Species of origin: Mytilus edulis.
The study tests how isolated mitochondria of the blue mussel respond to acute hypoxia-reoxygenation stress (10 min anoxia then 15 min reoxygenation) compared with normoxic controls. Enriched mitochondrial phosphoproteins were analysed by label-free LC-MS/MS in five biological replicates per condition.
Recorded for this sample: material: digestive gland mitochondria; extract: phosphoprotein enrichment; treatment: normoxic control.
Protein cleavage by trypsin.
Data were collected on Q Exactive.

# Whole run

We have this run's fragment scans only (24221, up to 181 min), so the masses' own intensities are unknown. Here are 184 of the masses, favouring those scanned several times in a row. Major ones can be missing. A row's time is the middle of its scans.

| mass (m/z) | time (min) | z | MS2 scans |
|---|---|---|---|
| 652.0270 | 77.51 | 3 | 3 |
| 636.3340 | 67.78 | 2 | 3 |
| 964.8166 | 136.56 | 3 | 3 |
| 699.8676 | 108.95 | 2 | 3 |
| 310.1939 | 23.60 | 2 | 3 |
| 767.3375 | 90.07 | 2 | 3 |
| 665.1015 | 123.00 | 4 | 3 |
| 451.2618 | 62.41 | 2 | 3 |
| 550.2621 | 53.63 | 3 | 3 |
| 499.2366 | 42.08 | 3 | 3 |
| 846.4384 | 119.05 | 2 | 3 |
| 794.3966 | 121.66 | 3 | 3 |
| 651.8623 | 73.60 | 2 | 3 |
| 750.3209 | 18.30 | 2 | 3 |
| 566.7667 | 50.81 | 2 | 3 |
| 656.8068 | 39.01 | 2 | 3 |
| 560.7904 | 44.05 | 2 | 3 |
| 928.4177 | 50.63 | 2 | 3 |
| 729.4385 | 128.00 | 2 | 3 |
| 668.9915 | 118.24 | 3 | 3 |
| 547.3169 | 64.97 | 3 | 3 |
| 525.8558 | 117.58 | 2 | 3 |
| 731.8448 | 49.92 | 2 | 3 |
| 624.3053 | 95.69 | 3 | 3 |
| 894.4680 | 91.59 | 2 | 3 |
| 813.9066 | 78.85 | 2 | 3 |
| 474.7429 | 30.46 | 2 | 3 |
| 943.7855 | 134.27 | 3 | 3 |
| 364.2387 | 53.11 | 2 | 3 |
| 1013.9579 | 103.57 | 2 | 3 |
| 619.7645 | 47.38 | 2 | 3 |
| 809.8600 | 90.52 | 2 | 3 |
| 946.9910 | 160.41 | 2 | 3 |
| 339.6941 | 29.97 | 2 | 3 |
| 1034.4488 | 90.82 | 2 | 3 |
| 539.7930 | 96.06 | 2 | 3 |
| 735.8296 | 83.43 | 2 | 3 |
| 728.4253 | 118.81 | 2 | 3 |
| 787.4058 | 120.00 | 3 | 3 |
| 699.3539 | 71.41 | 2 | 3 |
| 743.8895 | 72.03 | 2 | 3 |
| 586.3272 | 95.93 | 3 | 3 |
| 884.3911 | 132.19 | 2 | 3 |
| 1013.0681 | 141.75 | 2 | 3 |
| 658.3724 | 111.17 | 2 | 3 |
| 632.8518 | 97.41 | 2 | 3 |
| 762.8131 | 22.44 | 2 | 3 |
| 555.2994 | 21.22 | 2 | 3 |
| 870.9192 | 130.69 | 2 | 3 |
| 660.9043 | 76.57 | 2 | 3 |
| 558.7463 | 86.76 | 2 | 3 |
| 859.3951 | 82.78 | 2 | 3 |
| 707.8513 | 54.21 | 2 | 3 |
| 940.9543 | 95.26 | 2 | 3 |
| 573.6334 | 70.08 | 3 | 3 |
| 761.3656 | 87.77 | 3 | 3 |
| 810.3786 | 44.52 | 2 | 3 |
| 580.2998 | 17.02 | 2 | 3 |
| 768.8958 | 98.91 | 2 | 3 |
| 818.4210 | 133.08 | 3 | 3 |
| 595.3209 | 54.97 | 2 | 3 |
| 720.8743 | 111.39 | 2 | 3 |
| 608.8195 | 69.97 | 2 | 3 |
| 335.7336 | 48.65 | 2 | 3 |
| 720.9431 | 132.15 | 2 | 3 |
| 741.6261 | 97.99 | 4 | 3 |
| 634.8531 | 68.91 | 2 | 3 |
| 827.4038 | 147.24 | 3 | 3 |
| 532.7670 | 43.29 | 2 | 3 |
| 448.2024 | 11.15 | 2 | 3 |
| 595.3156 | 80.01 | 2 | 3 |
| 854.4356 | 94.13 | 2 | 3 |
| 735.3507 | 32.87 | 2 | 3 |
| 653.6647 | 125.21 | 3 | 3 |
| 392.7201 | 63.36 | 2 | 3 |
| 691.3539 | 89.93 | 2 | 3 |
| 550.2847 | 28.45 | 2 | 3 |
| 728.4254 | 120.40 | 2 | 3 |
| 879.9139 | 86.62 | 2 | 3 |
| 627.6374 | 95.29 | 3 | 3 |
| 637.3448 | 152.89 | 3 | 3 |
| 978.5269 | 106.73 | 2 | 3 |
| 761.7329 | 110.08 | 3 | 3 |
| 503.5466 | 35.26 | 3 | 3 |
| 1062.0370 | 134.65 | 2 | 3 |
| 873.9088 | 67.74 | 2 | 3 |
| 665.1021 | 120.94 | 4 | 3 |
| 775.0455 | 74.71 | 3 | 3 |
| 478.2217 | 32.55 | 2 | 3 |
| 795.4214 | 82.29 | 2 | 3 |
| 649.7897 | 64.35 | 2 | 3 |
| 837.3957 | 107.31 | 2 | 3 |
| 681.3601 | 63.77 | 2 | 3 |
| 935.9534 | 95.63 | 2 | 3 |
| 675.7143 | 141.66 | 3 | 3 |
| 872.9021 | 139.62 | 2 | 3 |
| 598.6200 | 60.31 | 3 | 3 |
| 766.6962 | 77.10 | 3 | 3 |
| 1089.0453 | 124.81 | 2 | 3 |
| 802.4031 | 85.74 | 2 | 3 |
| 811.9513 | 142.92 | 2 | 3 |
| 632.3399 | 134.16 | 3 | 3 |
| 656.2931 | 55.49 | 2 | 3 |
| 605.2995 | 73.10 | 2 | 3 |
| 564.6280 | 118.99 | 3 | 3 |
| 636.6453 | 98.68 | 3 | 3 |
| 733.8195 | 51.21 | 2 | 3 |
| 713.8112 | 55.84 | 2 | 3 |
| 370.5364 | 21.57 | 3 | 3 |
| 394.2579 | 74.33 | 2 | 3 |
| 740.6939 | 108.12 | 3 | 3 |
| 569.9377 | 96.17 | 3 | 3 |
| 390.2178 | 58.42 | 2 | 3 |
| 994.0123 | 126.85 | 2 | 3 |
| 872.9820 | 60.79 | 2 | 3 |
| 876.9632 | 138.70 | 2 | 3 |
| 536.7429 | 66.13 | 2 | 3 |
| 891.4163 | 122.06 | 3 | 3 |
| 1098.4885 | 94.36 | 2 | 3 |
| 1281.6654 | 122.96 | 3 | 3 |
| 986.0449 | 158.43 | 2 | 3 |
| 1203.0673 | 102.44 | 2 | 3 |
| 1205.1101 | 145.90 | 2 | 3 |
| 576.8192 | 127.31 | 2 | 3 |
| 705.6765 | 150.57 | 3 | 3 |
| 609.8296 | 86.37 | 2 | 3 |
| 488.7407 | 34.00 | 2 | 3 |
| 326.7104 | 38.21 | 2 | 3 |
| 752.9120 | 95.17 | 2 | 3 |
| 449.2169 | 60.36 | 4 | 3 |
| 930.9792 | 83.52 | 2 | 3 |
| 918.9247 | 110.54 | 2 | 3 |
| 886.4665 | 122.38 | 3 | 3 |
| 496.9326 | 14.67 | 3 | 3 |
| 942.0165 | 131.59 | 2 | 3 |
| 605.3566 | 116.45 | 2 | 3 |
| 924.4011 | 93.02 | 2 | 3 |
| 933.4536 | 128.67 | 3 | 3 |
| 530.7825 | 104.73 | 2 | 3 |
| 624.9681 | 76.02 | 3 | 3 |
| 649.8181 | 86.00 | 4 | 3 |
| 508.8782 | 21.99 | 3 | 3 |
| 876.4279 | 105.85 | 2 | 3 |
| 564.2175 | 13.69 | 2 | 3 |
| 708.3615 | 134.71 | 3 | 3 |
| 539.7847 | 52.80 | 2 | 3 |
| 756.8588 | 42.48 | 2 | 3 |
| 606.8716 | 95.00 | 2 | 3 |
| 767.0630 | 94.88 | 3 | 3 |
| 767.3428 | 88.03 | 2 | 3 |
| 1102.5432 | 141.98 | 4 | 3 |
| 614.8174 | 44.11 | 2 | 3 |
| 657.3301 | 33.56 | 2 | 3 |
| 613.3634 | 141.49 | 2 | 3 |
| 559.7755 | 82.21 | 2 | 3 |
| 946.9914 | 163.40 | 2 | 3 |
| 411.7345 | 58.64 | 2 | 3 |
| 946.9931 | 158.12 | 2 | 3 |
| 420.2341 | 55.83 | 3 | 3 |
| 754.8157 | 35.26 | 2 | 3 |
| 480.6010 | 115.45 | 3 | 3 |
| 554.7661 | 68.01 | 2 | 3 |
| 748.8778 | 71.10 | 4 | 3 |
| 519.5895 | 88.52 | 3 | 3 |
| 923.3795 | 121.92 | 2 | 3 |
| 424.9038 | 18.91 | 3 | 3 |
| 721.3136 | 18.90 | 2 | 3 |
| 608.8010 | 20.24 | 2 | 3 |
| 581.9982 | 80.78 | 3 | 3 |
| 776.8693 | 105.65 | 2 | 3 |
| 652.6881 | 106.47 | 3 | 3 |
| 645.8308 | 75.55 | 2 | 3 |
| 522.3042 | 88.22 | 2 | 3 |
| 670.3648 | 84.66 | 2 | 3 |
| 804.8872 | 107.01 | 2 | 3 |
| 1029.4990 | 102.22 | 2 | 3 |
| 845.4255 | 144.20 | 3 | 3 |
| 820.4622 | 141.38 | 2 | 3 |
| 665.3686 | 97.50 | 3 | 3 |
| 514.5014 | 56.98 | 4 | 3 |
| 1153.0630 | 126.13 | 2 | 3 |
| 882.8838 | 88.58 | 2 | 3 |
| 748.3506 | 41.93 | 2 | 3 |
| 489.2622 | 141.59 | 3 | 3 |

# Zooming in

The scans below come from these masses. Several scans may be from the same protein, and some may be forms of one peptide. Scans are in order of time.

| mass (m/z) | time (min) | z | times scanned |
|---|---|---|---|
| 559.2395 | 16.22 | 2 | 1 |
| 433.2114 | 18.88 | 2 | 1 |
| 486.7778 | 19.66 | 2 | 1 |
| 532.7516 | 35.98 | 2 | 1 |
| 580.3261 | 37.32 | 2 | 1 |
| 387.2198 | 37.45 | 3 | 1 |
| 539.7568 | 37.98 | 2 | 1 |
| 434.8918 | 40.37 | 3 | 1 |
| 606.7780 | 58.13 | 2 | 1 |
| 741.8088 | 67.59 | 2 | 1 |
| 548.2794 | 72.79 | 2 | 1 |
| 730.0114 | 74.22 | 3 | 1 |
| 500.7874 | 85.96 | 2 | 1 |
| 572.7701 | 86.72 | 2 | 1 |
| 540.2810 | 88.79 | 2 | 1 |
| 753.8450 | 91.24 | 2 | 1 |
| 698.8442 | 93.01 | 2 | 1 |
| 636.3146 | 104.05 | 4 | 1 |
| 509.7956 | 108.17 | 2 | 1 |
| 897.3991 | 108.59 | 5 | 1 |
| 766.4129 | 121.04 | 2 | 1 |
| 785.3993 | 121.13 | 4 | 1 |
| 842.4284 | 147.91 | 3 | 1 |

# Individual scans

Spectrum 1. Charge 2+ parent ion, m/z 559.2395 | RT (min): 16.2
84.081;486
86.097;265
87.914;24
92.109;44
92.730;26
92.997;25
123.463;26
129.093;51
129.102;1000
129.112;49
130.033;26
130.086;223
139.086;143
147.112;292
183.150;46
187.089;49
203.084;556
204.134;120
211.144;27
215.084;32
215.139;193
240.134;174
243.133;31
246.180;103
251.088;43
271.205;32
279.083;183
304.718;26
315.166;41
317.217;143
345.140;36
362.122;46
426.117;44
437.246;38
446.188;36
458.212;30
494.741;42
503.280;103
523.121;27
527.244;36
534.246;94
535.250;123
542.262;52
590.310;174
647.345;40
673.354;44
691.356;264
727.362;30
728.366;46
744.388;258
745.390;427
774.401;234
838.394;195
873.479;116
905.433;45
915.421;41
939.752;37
Candidate sequences: not identified
Several fragments fit a peptide of similar m/z: M[Oxidation]MM[Oxidation]TSGEAVK [z=2] - y1 147.112, y2 246.180, b2 279.083, y3 317.217, b3 426.117, y5 503.280, y6 590.310, y8 838.394

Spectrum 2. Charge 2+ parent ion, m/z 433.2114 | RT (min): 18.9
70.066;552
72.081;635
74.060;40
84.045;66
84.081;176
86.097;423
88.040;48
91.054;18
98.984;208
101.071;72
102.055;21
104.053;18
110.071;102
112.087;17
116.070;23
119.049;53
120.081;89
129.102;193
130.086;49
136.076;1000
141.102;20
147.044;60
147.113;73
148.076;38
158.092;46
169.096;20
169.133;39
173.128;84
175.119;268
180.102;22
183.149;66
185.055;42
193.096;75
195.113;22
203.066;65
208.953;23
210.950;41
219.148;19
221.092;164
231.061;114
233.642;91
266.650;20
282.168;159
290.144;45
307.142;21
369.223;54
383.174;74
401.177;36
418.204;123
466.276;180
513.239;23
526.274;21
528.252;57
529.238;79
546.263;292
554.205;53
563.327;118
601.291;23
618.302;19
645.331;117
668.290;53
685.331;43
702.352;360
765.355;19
Candidate sequences:
#1 YGVQQDR	0.99
From: CTTN (MEDL_12100, A0A8S3QNT9)
Annotated peaks: {"175.119": "y1 +R", "290.144": "y2 +D", "418.204": "y3 +Q", "546.263": "y4 +Q", "645.331": "y5 +V", "702.352": "y6 +G", "221.092": "b2 +YG", "158.092": "y1-17", "401.177": "y3-17", "528.252": "y4-18", "529.238": "y4-17", "685.331": "y6-17", "193.096": "a2", "72.081": "imm. V", "84.045": "imm. Q-17", "88.040": "imm. D", "101.071": "imm. Q", "112.087": "imm. R-17", "136.076": "imm. Y"}

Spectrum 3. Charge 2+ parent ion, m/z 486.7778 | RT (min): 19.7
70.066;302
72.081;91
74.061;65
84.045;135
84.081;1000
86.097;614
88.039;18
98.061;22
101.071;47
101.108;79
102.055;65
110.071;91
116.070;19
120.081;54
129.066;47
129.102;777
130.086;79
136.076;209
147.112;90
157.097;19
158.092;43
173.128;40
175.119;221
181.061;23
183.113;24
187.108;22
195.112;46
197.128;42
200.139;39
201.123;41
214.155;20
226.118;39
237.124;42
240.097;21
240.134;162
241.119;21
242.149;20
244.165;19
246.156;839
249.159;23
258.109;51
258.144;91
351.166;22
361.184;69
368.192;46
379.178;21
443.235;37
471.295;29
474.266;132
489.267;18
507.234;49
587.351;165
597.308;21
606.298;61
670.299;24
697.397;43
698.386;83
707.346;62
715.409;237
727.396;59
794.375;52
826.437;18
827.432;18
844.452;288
Candidate sequences:
#1 KEQIIDAR	0.99
From: TST (MEDL_46902, A0A8S3TKD5)
Annotated peaks: {"175.119": "y1 +R", "246.156": "y2 +A", "361.184": "y3 +D", "474.266": "y4 +I", "587.351": "y5 +I", "715.409": "y6 +Q", "844.452": "y7 +E", "258.144": "b2 +KE", "727.396": "b6", "158.092": "y1-17", "697.397": "y6-18", "698.386": "y6-17", "826.437": "y7-18", "827.432": "y7-17", "240.134": "b2-18", "241.119": "b2-17", "368.192": "b3-18", "101.108": "a1", "214.155": "int QI-28", "240.097": "int EQ-18", "242.149": "int QI", "258.109": "int EQ", "84.045": "imm. E-18", "84.081": "imm. K-17", "86.097": "imm. L/I", "88.039": "imm. D", "101.071": "imm. Q", "102.055": "imm. E"}

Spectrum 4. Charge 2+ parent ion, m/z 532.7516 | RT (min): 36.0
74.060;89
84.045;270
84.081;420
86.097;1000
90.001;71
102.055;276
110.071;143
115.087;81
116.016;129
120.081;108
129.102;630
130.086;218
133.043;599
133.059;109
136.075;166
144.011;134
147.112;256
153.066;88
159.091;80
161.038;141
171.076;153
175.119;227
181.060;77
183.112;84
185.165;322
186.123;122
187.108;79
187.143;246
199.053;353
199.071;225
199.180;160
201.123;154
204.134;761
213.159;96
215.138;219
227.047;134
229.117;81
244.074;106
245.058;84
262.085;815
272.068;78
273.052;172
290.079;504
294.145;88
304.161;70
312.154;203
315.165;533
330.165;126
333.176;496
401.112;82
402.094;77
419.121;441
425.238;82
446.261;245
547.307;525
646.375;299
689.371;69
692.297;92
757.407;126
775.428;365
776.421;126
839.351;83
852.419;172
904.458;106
Candidate sequences:
#1 C[Carbamidomethyl]EEVTIEGK	0.99
From: LRP chaperone MESD,LDLR chaperone boca (MEDL_36422, A0A8S3SQF4)
Annotated peaks: {"147.112": "y1 +K", "204.134": "y2 +G", "333.176": "y3 +E", "446.261": "y4 +I", "547.307": "y5 +T", "646.375": "y6 +V", "904.458": "y8 +EE", "290.079": "b2 +C[Carbamidomethyl]E", "419.121": "b3 +E", "129.102": "y1-18", "130.086": "y1-17", "186.123": "y2-18", "187.108": "y2-17", "315.165": "y3-18", "757.407": "y7-18", "272.068": "b2-18", "401.112": "b3-18", "133.043": "a1", "262.085": "a2", "183.112": "int VT-18", "187.143": "int TI-28", "201.123": "int VT", "215.138": "int TI", "229.117": "int EV", "312.154": "int EVT-18", "330.165": "int EVT", "74.060": "imm. T", "84.045": "imm. E-18", "84.081": "imm. K-17", "86.097": "imm. L/I", "102.055": "imm. E"}

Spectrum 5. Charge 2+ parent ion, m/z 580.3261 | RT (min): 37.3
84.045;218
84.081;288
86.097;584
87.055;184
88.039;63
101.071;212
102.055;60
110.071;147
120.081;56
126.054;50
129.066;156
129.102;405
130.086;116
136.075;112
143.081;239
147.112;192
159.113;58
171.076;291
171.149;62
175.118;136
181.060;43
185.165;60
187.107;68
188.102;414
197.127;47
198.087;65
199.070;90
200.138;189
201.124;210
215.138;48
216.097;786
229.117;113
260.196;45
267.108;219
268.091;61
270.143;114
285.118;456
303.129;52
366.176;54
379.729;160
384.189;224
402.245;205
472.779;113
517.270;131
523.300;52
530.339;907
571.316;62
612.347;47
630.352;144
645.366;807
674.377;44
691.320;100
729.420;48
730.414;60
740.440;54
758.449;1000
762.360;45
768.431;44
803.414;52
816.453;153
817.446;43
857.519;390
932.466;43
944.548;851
Candidate sequences:
#1 NTSVLDGGLRK	0.99
From: TST (MEDL_46902, A0A8S3TKD5)
Annotated peaks: {"147.112": "y1 +K", "530.339": "y5", "645.366": "y6 +D", "758.449": "y7 +L", "379.729": "y7(2+)", "857.519": "y8 +V", "944.548": "y9 +S", "472.779": "y9(2+)", "523.300": "y10(2+) +T", "216.097": "b2 +NT", "303.129": "b3 +S", "129.102": "y1-18", "130.086": "y1-17", "740.440": "y7-18", "198.087": "b2-18", "199.070": "b2-17", "285.118": "b3-18", "384.189": "b4-18", "87.055": "a1", "188.102": "a2", "571.316": "prec-18(2+)", "159.113": "int SV-28", "187.107": "int SV", "201.124": "int LD-28", "229.117": "int LD", "84.081": "imm. K-17", "86.097": "imm. L/I", "88.039": "imm. D"}

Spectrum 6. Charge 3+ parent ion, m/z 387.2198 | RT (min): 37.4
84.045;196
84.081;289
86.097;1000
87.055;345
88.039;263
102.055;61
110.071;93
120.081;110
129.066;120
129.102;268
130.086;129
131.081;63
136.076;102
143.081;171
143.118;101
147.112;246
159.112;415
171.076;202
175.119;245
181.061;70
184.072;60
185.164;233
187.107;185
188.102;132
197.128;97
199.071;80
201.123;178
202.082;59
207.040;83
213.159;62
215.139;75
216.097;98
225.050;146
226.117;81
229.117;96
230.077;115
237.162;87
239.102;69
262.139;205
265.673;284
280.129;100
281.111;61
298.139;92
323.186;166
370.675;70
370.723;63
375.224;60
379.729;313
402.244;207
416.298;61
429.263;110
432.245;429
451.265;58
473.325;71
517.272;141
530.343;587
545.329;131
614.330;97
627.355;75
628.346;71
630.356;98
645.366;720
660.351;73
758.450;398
The same neutral mass as scan 5, at another charge and at about the same time. Shared peaks include scan 5's b2, y1, y5, y6, y7 and y7(2+).
Candidate sequences:
#1 NTSVLDGGLRK	0.99
From: TST (MEDL_46902, A0A8S3TKD5)
Annotated peaks: {"147.112": "y1 +K", "416.298": "y3 +LR", "237.162": "y4(2+) +G", "530.343": "y5 +G", "265.673": "y5(2+)", "645.366": "y6 +D", "323.186": "y6(2+)", "758.450": "y7 +L", "379.729": "y7(2+)", "429.263": "y8(2+) +V", "216.097": "b2 +NT", "129.102": "y1-18", "130.086": "y1-17", "627.355": "y6-18", "628.346": "y6-17", "370.723": "y7-18(2+)", "199.071": "b2-17", "87.055": "a1", "188.102": "a2", "159.112": "int SV-28", "185.164": "int VL-28", "187.107": "int SV", "201.123": "int LD-28", "213.159": "int VL", "229.117": "int LD", "230.077": "int DGG", "84.081": "imm. K-17", "86.097": "imm. L/I", "88.039": "imm. D"}

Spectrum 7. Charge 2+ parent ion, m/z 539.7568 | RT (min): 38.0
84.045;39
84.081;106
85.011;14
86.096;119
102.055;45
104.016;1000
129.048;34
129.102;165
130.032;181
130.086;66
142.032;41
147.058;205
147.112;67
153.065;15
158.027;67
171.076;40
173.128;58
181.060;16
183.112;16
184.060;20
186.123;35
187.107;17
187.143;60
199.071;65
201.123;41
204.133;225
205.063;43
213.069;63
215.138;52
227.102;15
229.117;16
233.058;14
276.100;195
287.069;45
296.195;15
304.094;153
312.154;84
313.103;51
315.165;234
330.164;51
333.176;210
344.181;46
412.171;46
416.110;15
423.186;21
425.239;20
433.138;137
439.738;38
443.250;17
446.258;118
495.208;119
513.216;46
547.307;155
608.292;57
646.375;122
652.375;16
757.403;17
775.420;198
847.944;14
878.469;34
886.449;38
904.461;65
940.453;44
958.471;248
Relative to scan 4, this peptide measures about 14.01 Da heavier. Shared peaks include that scan's y1, y2, y3, y4, y5, y6 and y8. Moved by the same mass: scan 4's b2 to 304.094, b3 to 433.138.
Candidate sequences:
#1 C[Propionamide]EEVTIEGK	0.90
From: LRP chaperone MESD,LDLR chaperone boca (MEDL_36422, A0A8S3SQF4)
Annotated peaks: {"147.112": "y1 +K", "204.133": "y2 +G", "333.176": "y3 +E", "446.258": "y4 +I", "547.307": "y5 +T", "646.375": "y6 +V", "775.420": "y7 +E", "904.461": "y8 +E", "304.094": "b2 +C[Propionamide]E", "433.138": "b3 +E", "129.102": "y1-18", "130.086": "y1-17", "186.123": "y2-18", "187.107": "y2-17", "315.165": "y3-18", "757.403": "y7-18", "886.449": "y8-18", "147.058": "a1", "276.100": "a2", "173.128": "int VT-28", "183.112": "int VT-18", "187.143": "int TI-28", "201.123": "int VT", "215.138": "int TI", "229.117": "int EV", "312.154": "int EVT-18", "330.164": "int EVT", "344.181": "int TIE", "443.250": "int EVTI", "84.045": "imm. E-18", "84.081": "imm. K-17", "86.096": "imm. L/I", "102.055": "imm. E"}

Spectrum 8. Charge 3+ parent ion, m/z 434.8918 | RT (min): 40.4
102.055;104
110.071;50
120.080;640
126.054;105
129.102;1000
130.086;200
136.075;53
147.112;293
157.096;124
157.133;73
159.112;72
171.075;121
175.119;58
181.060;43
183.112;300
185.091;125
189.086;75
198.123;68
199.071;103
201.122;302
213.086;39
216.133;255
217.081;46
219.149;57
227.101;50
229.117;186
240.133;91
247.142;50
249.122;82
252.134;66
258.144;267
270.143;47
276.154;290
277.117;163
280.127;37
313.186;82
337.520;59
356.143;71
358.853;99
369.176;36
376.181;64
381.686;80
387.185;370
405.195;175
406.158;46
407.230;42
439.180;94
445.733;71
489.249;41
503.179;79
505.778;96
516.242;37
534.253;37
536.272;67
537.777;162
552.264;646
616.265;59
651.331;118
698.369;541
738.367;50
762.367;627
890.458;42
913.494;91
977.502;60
Candidate sequences:
#1 LDPSKPEEM[Oxidation]IK	0.99
From: LRP chaperone MESD,LDLR chaperone boca (MEDL_36422, A0A8S3SQF4)
Annotated peaks: {"147.112": "y1 +K", "407.230": "y3 +M[Oxidation]I", "536.272": "y4 +E", "762.367": "y6 +PE", "381.686": "y6(2+)", "890.458": "y7 +K", "445.733": "y7(2+)", "489.249": "y8(2+) +S", "537.777": "y9(2+) +P", "358.853": "y9(3+)", "229.117": "b2 +LD", "129.102": "y1-18", "130.086": "y1-17", "698.369": "y6-64", "913.494": "y8-64", "505.778": "y9-64(2+)", "201.122": "a2", "313.186": "int PSK", "356.143": "int PEE", "503.179": "int PEEM[Oxidation]", "616.265": "int PEEM[Oxidation]I", "102.055": "imm. E"}

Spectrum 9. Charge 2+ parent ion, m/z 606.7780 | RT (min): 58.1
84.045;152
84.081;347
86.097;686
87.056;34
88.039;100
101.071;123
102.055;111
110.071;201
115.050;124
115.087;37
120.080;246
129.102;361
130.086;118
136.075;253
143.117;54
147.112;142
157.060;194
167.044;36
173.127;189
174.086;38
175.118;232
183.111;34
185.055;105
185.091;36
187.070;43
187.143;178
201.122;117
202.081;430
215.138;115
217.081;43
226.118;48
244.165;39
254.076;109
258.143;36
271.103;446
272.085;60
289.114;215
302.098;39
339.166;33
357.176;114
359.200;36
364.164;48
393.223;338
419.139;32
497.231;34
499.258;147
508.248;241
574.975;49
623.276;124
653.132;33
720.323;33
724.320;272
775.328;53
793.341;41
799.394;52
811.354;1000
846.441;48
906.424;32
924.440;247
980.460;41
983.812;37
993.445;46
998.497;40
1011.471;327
Candidate sequences:
#1 SNSLSTDDFAR	0.99
From: Uncharacterized protein (MEDL_49278, A0A8S3TZU4)
Annotated peaks: {"175.118": "y1 +R", "393.223": "y3 +FA", "508.248": "y4 +D", "623.276": "y5 +D", "724.320": "y6 +T", "811.354": "y7 +S", "924.440": "y8 +L", "1011.471": "y9 +S", "202.081": "b2 +SN", "289.114": "b3 +S", "793.341": "y7-18", "906.424": "y8-18", "497.231": "y9-18(2+)", "185.055": "b2-17", "271.103": "b3-18", "272.085": "b3-17", "174.086": "a2", "173.127": "int SL-28", "183.111": "int SL-18", "201.122": "int SL", "217.081": "int TD", "419.139": "int STDD", "86.097": "imm. L/I", "87.056": "imm. N", "88.039": "imm. D", "120.080": "imm. F"}

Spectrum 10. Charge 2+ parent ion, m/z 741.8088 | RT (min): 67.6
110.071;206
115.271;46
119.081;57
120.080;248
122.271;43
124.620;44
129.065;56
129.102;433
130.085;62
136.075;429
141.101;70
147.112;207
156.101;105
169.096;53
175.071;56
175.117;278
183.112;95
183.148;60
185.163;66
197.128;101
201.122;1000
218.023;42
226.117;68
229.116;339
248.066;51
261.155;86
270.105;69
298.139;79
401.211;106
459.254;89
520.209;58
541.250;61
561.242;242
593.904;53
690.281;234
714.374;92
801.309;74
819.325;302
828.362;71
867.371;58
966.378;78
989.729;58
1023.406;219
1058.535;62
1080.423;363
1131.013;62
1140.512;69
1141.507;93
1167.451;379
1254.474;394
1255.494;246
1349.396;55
Candidate sequences:
#1 DISSGGFEEC[Carbamidomethyl]PER	0.99
From: Histone deacetylase 5,Histone deacetylase 4,Histone deacetylase 6,Histone deacetylase 7,Histone deacetylase clr3,Polyamine deacetylase HDAC10 (MEDL_14789, A0A8S3R542)
Annotated peaks: {"175.117": "y1 +R", "401.211": "y3 +PE", "561.242": "y4 +C[Carbamidomethyl]", "690.281": "y5 +E", "819.325": "y6 +E", "966.378": "y7 +F", "1023.406": "y8 +G", "1080.423": "y9 +G", "1167.451": "y10 +S", "1254.474": "y11 +S", "229.116": "b2 +DI", "801.309": "y6-18", "298.139": "b3-18", "201.122": "a2", "175.071": "int SS", "120.080": "imm. F"}

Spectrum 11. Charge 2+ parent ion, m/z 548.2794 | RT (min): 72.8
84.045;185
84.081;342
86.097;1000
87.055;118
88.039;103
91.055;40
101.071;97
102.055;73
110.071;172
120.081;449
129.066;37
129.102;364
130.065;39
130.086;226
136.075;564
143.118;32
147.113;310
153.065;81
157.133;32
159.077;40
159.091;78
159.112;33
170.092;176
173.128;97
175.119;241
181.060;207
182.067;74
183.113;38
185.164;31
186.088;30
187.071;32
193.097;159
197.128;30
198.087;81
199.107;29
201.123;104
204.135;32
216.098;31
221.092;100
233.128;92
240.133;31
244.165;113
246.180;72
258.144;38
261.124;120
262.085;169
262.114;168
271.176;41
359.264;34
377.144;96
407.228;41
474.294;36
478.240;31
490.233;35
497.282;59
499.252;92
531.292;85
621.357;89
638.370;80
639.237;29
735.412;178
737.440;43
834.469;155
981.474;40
Candidate sequences:
#1 NM[Oxidation]VNFDLVK	0.99
From: PLS3 (MEDL_23495, A0A8S3RSA0)
Annotated peaks: {"147.113": "y1 +K", "246.180": "y2 +V", "359.264": "y3 +L", "474.294": "y4 +D", "621.357": "y5 +F", "834.469": "y7 +VN", "262.085": "b2 +NM[Oxidation]", "129.102": "y1-18", "130.086": "y1-17", "198.087": "b2-64", "87.055": "a1", "377.144": "int NFD", "84.081": "imm. K-17", "86.097": "imm. L/I", "88.039": "imm. D", "120.081": "imm. F"}

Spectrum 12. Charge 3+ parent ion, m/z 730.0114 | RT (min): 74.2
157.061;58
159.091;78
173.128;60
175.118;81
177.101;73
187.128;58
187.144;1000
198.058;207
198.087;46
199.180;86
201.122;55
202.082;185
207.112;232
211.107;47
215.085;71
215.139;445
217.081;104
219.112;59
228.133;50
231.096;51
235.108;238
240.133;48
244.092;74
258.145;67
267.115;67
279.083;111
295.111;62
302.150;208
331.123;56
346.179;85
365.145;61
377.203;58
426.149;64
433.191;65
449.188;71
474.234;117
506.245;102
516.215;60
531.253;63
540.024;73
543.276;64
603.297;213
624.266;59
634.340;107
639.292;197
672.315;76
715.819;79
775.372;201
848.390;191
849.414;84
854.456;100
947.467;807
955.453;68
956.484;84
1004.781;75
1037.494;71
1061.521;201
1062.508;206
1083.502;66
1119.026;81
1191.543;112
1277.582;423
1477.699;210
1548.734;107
Candidate sequences:
#1 TLMM[Oxidation]FATVSENPSEKETEK	0.95
From: LRP chaperone MESD,LDLR chaperone boca (MEDL_36422, A0A8S3SQF4)
Annotated peaks: {"377.203": "y3 +TEK", "506.245": "y4 +E", "634.340": "y5 +K", "947.467": "y8 +PSE", "474.234": "y8(2+)", "531.253": "y9(2+) +N", "1277.582": "y11 +SE", "639.292": "y11(2+)", "1477.699": "y13 +TV", "1548.734": "y14 +A", "215.139": "b2 +TL", "346.179": "b3 +M", "258.145": "y2-18", "187.144": "a2", "173.128": "int TV-28", "201.122": "int TV", "217.081": "int SE", "219.112": "int FA", "231.096": "int ET", "244.092": "int EN", "267.115": "int M[Oxidation]F-28", "279.083": "int MM[Oxidation]", "295.111": "int M[Oxidation]F", "331.123": "int SEN", "426.149": "int MM[Oxidation]F", "672.315": "int PSEKET"}

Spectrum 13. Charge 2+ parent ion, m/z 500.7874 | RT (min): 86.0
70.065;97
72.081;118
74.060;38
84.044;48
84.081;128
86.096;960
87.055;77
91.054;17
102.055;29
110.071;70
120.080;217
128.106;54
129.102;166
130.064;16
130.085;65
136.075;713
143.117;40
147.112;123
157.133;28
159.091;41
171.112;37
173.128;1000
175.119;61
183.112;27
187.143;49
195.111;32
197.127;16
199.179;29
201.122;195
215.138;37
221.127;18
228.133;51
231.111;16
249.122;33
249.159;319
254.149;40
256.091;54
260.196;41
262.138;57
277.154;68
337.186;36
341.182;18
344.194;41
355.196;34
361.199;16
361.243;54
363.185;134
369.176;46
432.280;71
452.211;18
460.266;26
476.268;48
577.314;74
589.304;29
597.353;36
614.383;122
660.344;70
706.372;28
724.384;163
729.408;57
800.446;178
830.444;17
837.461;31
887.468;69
Candidate sequences:
#1 LNIDSPTLK	0.55
#2 LGGLAEVWR	0.25
Annotated peaks (best match): {"147.112": "y1 +K", "260.196": "y2 +L", "361.243": "y3 +T", "228.133": "b2 +LN", "129.102": "y1-18", "130.085": "y1-17", "70.065": "imm. P", "74.060": "imm. T", "84.081": "imm. K-17", "86.096": "imm. L/I", "87.055": "imm. N"}

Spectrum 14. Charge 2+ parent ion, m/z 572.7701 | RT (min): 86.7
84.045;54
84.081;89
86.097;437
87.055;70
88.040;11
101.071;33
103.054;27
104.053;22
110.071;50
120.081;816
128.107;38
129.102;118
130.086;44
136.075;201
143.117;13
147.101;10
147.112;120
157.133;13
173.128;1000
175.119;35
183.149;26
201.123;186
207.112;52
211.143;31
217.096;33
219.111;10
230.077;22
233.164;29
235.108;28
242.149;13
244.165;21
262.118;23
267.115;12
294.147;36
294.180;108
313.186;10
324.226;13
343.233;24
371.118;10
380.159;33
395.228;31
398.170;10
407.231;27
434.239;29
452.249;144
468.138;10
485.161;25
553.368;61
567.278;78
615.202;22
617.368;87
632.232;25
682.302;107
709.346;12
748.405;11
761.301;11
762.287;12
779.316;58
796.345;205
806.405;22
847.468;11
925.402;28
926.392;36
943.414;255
Candidate sequences:
#1 SLFNDDGTFK as its M+1 isotope	0.99
From: TST (MEDL_46902, A0A8S3TKD5)
Annotated peaks: {"147.112": "y1 +K", "294.180": "y2 +F", "395.228": "y3 +T", "452.249": "y4 +G", "567.278": "y5 +D", "682.302": "y6 +D", "796.345": "y7 +N", "943.414": "y8 +F", "201.123": "b2 +SL", "129.102": "y1-18", "130.086": "y1-17", "434.239": "y4-18", "779.316": "y7-17", "925.402": "y8-18", "926.392": "y8-17", "173.128": "a2", "230.077": "int ND", "262.118": "int FN", "84.081": "imm. K-17", "86.097": "imm. L/I", "87.055": "imm. N", "88.040": "imm. D", "120.081": "imm. F"}

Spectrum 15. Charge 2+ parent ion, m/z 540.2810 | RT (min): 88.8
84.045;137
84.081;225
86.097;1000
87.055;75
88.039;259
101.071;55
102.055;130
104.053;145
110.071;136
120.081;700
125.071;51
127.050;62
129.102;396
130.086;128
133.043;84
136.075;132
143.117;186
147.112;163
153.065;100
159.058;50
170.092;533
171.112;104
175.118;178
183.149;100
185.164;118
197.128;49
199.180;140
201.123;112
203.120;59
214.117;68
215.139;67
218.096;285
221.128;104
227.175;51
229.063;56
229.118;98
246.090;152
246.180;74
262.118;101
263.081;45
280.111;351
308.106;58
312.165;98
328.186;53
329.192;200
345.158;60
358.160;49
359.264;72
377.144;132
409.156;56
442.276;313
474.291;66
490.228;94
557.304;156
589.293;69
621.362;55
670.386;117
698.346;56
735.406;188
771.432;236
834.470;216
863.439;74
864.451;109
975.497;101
Against scan 11, the neutral mass is about 16.00 Da lighter. Recurring here: that scan's y1, y2, y3, y4, y5 and y7. Moved by the same mass: that scan's b2 to 246.090.
Candidate sequences:
#1 NMVNFDLVK	0.99
From: PLS3 (MEDL_23495, A0A8S3RSA0)
Annotated peaks: {"147.112": "y1 +K", "246.180": "y2 +V", "359.264": "y3 +L", "474.291": "y4 +D", "621.362": "y5 +F", "735.406": "y6 +N", "834.470": "y7 +V", "246.090": "b2 +NM", "345.158": "b3 +V", "129.102": "y1-18", "130.086": "y1-17", "229.063": "b2-17", "87.055": "a1", "218.096": "a2", "328.186": "int DLV", "377.144": "int NFD", "490.228": "int NFDL", "84.081": "imm. K-17", "86.097": "imm. L/I", "88.039": "imm. D", "104.053": "imm. M", "120.081": "imm. F"}

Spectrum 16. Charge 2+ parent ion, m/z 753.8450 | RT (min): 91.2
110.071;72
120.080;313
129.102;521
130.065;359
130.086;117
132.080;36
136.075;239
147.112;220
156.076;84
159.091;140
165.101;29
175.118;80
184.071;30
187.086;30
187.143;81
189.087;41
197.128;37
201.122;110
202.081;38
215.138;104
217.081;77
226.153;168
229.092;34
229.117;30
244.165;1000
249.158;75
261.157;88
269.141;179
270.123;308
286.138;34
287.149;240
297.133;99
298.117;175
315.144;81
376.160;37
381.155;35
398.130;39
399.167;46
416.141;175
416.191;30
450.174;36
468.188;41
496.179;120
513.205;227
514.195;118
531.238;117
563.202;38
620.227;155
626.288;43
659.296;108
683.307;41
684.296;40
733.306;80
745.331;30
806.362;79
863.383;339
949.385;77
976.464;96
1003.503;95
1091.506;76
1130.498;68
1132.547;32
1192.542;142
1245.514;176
Candidate sequences:
#1 QWTDIGFQGDDPK	0.99
From: ELMOD (MEDL_60863, A0A8S3UUX6)
Annotated peaks: {"147.112": "y1 +K", "244.165": "y2 +P", "531.238": "y5 +GDD", "659.296": "y6 +Q", "806.362": "y7 +F", "863.383": "y8 +G", "1091.506": "y10 +DI", "1192.542": "y11 +T", "315.144": "b2 +QW", "416.191": "b3 +T", "129.102": "y1-18", "130.086": "y1-17", "226.153": "y2-18", "297.133": "b2-18", "298.117": "b2-17", "399.167": "b3-17", "513.205": "b4-18", "514.195": "b4-17", "626.288": "b5-18", "683.307": "b6-18", "684.296": "b6-17", "1245.514": "b11-18", "287.149": "a2", "745.331": "prec-17(2+)", "189.087": "int TD-28", "201.122": "int DI-28", "217.081": "int TD", "229.117": "int DI", "286.138": "int DIG", "416.141": "int QGDD", "120.080": "imm. F", "159.091": "imm. W"}

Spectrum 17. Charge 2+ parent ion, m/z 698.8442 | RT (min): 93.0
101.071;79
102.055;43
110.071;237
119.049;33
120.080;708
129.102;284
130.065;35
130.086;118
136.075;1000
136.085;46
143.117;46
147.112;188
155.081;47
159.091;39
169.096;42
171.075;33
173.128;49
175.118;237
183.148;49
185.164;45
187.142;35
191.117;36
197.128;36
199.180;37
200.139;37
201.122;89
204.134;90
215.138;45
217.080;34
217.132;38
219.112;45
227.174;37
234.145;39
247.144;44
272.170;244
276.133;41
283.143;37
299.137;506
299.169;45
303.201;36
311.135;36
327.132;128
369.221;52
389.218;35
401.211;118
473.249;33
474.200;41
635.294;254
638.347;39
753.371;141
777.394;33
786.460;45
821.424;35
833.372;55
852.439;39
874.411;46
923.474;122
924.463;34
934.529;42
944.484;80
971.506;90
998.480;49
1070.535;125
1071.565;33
Candidate sequences:
#1 YYFAVDTAYVGK	0.99
From: Protein YIF1 (MEDL_17996, A0A8S3REC8)
Annotated peaks: {"147.112": "y1 +K", "204.134": "y2 +G", "303.201": "y3 +V", "638.347": "y6 +TAY", "753.371": "y7 +D", "852.439": "y8 +V", "923.474": "y9 +A", "1070.535": "y10 +F", "327.132": "b2 +YY", "474.200": "b3 +F", "129.102": "y1-18", "130.086": "y1-17", "299.137": "a2", "191.117": "int FA-28", "217.080": "int DT", "219.112": "int FA", "283.143": "int YF-28", "311.135": "int YF", "120.080": "imm. F", "136.075": "imm. Y"}

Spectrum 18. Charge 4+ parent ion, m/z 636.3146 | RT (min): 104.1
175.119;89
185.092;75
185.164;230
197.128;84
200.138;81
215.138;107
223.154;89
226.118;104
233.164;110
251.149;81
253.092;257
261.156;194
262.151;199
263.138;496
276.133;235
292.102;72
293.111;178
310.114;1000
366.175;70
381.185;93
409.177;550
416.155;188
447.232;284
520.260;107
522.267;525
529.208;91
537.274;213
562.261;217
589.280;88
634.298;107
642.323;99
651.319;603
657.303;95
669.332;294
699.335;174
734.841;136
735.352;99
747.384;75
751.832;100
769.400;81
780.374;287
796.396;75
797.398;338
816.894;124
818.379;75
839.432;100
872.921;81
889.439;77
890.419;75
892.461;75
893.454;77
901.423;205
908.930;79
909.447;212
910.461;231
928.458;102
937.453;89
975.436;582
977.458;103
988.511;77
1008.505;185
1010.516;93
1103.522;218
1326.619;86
Candidate sequences:
#1 DGHVIFQLYDHIKPGC[Carbamidomethyl]VDWNK as its M+1 isotope	0.99
From: PLS3 (MEDL_23495, A0A8S3RSA0)
Annotated peaks: {"261.156": "y2 +NK", "447.232": "y3 +W", "562.261": "y4 +D", "975.436": "y8", "1103.522": "y9 +K", "734.841": "y12(2+) +DHI", "872.921": "y14(2+) +LY", "310.114": "b3 +DGH", "409.177": "b4 +V", "522.267": "b5 +I", "669.332": "b6 +F", "797.398": "b7 +Q", "910.461": "b8 +L", "537.274": "b9(2+) +Y", "928.458": "y15-17(2+)", "292.102": "b3-18", "651.319": "b6-18", "780.374": "b7-17", "892.461": "b8-18", "893.454": "b8-17", "381.185": "a4", "769.400": "a7", "223.154": "int HI-28", "251.149": "int HI", "253.092": "int DH", "276.133": "int FQ", "366.175": "int DHI", "416.155": "int YDH", "529.208": "int PGC[Carbamidomethyl]VD"}

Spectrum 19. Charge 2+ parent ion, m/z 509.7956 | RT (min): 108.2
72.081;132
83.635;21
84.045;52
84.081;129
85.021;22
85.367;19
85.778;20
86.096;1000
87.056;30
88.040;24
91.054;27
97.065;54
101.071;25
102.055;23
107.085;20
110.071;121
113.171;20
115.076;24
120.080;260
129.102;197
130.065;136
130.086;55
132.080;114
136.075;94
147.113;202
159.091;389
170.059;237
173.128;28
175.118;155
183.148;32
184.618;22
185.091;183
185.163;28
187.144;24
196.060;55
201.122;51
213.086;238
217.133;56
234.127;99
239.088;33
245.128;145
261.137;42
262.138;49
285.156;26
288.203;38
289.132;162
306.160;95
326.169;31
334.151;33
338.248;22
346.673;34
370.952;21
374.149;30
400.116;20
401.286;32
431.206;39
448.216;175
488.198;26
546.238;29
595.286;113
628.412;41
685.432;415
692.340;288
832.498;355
Candidate sequences:
#1 WFGNLLIR	0.99
From: TRPM2 (MEDL_43346, A0A8S3TJJ3)
Annotated peaks: {"175.118": "y1 +R", "288.203": "y2 +I", "401.286": "y3 +L", "628.412": "y5 +NL", "685.432": "y6 +G", "832.498": "y7 +F", "334.151": "b2 +WF", "488.198": "b4-17", "306.160": "a2", "285.156": "int GNL", "86.096": "imm. L/I", "87.056": "imm. N", "120.080": "imm. F", "159.091": "imm. W"}
Looks chimeric with: DPLPFWDK [z=2] - y1 147.113, b2 213.086, y2 262.138, b3 326.169, y3 448.216, y4 595.286, y5 692.340

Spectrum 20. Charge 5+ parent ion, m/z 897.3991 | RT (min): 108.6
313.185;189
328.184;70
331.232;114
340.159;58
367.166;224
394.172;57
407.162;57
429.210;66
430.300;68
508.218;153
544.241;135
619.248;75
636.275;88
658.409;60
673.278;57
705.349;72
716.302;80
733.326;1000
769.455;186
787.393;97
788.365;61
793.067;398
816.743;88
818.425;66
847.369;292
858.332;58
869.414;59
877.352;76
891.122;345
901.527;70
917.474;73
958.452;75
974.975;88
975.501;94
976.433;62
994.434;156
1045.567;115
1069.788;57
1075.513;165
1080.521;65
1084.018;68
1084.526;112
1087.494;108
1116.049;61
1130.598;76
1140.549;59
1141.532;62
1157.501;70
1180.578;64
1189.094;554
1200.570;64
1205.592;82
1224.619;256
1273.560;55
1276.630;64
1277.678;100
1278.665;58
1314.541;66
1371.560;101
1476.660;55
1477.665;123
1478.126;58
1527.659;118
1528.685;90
Candidate sequences:
#1 VLDSSYDFDDDKTDGYKDFYQQGHIPSSVYFNPQNC[Carbamidomethyl]SK as its M+3 isotope	0.55
From: TST (MEDL_46902, A0A8S3TKD5), if the peptide is right
Annotated peaks: {"394.172": "y3 +C[Carbamidomethyl]SK", "508.218": "y4 +N", "636.275": "y5 +Q", "733.326": "y6 +P", "367.166": "y6(2+)", "847.369": "y7 +N", "994.434": "y8 +F", "1157.501": "y9 +Y", "1527.659": "y13", "328.184": "b3 +VLD", "619.248": "y5-17", "716.302": "y6-17", "976.433": "y8-18", "1314.541": "b22-18(2+)", "340.159": "int NPQ"}

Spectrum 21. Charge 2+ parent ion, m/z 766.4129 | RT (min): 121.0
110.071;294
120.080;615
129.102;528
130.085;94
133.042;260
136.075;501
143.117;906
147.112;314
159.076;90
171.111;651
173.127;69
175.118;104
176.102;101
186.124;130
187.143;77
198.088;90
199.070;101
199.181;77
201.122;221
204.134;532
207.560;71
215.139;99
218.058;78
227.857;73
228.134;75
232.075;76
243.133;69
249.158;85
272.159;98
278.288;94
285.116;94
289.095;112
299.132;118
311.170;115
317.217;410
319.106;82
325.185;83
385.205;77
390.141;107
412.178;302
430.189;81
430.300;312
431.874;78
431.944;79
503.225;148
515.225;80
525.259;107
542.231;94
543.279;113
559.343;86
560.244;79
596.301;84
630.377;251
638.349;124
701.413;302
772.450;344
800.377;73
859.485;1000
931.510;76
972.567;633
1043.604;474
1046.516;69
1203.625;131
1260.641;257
Candidate sequences:
#1 GITGC[Carbamidomethyl]ALSAAAELLGK	0.99
From: TST (MEDL_46902, A0A8S3TKD5)
Annotated peaks: {"147.112": "y1 +K", "204.134": "y2 +G", "317.217": "y3 +L", "430.300": "y4 +L", "559.343": "y5 +E", "630.377": "y6 +A", "701.413": "y7 +A", "772.450": "y8 +A", "859.485": "y9 +S", "972.567": "y10 +L", "1043.604": "y11 +A", "1203.625": "y12 +C[Carbamidomethyl]", "1260.641": "y13 +G", "171.111": "b2 +GI", "272.159": "b3 +T", "560.244": "b6 +GC[Carbamidomethyl]A", "129.102": "y1-18", "130.085": "y1-17", "186.124": "y2-18", "311.170": "b4-18", "542.231": "b6-18", "143.117": "a2", "159.076": "int TG", "173.127": "int LS-28", "187.143": "int IT-28", "201.122": "int LS", "215.139": "int IT", "218.058": "int GC[Carbamidomethyl]", "232.075": "int C[Carbamidomethyl]A", "243.133": "int EL", "289.095": "int GC[Carbamidomethyl]A", "319.106": "int TGC[Carbamidomethyl]", "385.205": "int AAEL", "390.141": "int TGC[Carbamidomethyl]A", "133.042": "imm. C(cam)"}

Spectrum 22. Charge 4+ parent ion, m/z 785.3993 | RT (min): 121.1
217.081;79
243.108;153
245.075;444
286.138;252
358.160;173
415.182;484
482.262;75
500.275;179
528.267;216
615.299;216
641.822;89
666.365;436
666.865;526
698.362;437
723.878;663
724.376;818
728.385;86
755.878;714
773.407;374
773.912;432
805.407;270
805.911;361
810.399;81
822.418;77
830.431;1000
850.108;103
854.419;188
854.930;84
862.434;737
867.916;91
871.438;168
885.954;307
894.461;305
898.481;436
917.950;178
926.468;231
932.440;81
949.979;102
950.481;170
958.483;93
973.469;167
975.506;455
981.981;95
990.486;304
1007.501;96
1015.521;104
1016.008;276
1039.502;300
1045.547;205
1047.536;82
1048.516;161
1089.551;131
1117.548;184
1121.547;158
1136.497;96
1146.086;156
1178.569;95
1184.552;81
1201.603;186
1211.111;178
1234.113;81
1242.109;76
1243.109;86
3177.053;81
Candidate sequences:
#1 AVDEIKELFNQQNVDLSRPLIAM[Oxidation]C[Carbamidomethyl]YR	0.99
From: TST (MEDL_46902, A0A8S3TKD5)
Annotated peaks: {"1039.502": "y8", "641.822": "y10(2+) +SR", "698.362": "y11(2+) +L", "755.878": "y12(2+) +D", "805.407": "y13(2+) +V", "862.434": "y14(2+) +N", "926.468": "y15(2+) +Q", "990.486": "y16(2+) +Q", "1242.109": "y20(2+)", "286.138": "b3 +AVD", "415.182": "b4 +E", "528.267": "b5 +I", "898.481": "b8 +KEL", "1045.547": "b9 +F", "975.506": "y8-64", "1178.569": "y9-17", "666.365": "y11-64(2+)", "723.878": "y12-64(2+)", "773.407": "y13-64(2+)", "830.431": "y14-64(2+)", "894.461": "y15-64(2+)", "917.950": "y15-17(2+)", "981.981": "y16-17(2+)", "805.911": "b14-18(2+)", "358.160": "int DEI", "666.865": "y11-64(2+)+i", "724.376": "y12-64(2+)+i", "773.912": "y13-64(2+)+i"}

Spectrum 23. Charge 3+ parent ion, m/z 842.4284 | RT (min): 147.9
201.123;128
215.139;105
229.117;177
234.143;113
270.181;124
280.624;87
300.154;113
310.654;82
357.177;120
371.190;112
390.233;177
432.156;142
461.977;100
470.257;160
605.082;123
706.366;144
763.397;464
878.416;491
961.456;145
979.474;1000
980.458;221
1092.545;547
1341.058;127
Candidate sequences:
#1 GIVEAINTTSM[Oxidation]WLLTDGTNTGVSK as its M+1 isotope	0.80
#2 GIVEAINTTSMW[Oxidation]LLTDGTNTGVSK as its M+1 isotope	0.10
From: TRPM2 (MEDL_43346, A0A8S3TJJ3)
Annotated peaks (best match): {"234.143": "y2 +SK", "390.233": "y4 +GV", "706.366": "y7 +TNT", "763.397": "y8 +G", "878.416": "y9 +D", "979.474": "y10 +T", "1092.545": "y11 +L", "270.181": "b3 +GIV", "470.257": "b5 +EA", "961.456": "y10-18", "201.123": "int VE-28", "215.139": "int LT", "229.117": "int VE", "300.154": "int VEA"}

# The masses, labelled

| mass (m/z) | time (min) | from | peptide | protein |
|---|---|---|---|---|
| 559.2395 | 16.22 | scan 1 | unknown | - |
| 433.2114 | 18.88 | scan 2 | YGVQQDR | CTTN (A0A8S3QNT9) |
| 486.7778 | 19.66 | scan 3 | KEQIIDAR | TST (A0A8S3TKD5) |
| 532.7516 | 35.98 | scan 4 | C[Carbamidomethyl]EEVTIEGK | LRP chaperone MESD,LDLR chaperone boca (A0A8S3SQF4) |
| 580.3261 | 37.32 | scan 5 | NTSVLDGGLRK | TST (A0A8S3TKD5) |
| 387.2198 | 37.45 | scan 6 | NTSVLDGGLRK | TST (A0A8S3TKD5) |
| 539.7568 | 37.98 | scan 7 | C[Propionamide]EEVTIEGK | LRP chaperone MESD,LDLR chaperone boca (A0A8S3SQF4) |
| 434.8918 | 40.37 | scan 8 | LDPSKPEEM[Oxidation]IK | LRP chaperone MESD,LDLR chaperone boca (A0A8S3SQF4) |
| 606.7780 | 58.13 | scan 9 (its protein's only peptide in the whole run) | SNSLSTDDFAR | Uncharacterized protein (A0A8S3TZU4) (rests on one peptide) |
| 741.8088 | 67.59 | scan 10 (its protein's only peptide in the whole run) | DISSGGFEEC[Carbamidomethyl]PER | Histone deacetylase 5,Histone deacetylase 4,Histone deacetylase 6,Histone deacetylase 7,Histone deacetylase clr3,Polyamine deacetylase HDAC10 (A0A8S3R542) (rests on one peptide) |
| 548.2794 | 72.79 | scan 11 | NM[Oxidation]VNFDLVK | PLS3 (A0A8S3RSA0) |
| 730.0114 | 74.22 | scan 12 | TLMM[Oxidation]FATVSENPSEKETEK | LRP chaperone MESD,LDLR chaperone boca (A0A8S3SQF4) |
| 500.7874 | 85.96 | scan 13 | LNIDSPTLK (uncertain) | - |
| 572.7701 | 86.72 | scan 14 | SLFNDDGTFK as its M+1 isotope | TST (A0A8S3TKD5) |
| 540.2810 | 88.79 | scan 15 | NMVNFDLVK | PLS3 (A0A8S3RSA0) |
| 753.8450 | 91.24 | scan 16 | QWTDIGFQGDDPK | ELMOD (A0A8S3UUX6) |
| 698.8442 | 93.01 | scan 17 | YYFAVDTAYVGK | Protein YIF1 (A0A8S3REC8) |
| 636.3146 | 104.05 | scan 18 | DGHVIFQLYDHIKPGC[Carbamidomethyl]VDWNK as its M+1 isotope | PLS3 (A0A8S3RSA0) |
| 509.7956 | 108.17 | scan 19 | WFGNLLIR | TRPM2 (A0A8S3TJJ3) |
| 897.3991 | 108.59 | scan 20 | VLDSSYDFDDDKTDGYKDFYQQGHIPSSVYFNPQNC[Carbamidomethyl]SK as its M+3 isotope (uncertain) | TST (A0A8S3TKD5), if the peptide is right |
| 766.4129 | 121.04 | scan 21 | GITGC[Carbamidomethyl]ALSAAAELLGK | TST (A0A8S3TKD5) |
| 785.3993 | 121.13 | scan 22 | AVDEIKELFNQQNVDLSRPLIAM[Oxidation]C[Carbamidomethyl]YR | TST (A0A8S3TKD5) |
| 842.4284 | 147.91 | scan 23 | GIVEAINTTSM[Oxidation]WLLTDGTNTGVSK as its M+1 isotope (site uncertain) | TRPM2 (A0A8S3TJJ3) |

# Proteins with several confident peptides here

- Scans 3, 5, 6, 14, 21 and 22: 5 peptides of TST (MEDL_46902, A0A8S3TKD5). These scans cover residues 126-136, 179-186 and 216-267 of its 286 residues. Scan 20 may belong here too.
- Scans 4, 7, 8 and 12: 3 peptides of LRP chaperone MESD,LDLR chaperone boca (MEDL_36422, A0A8S3SQF4). These scans cover residues 90-100, 107-125 and 174-182 of its 240 residues.
- Scans 11, 15 and 18: 2 peptides of PLS3 (MEDL_23495, A0A8S3RSA0). These scans cover residues 224-244 and 364-372 of its 433 residues.
- Scans 19 and 23: 2 peptides of TRPM2 (MEDL_43346, A0A8S3TJJ3). These scans cover residues 116-139 and 691-698 of its 1274 residues.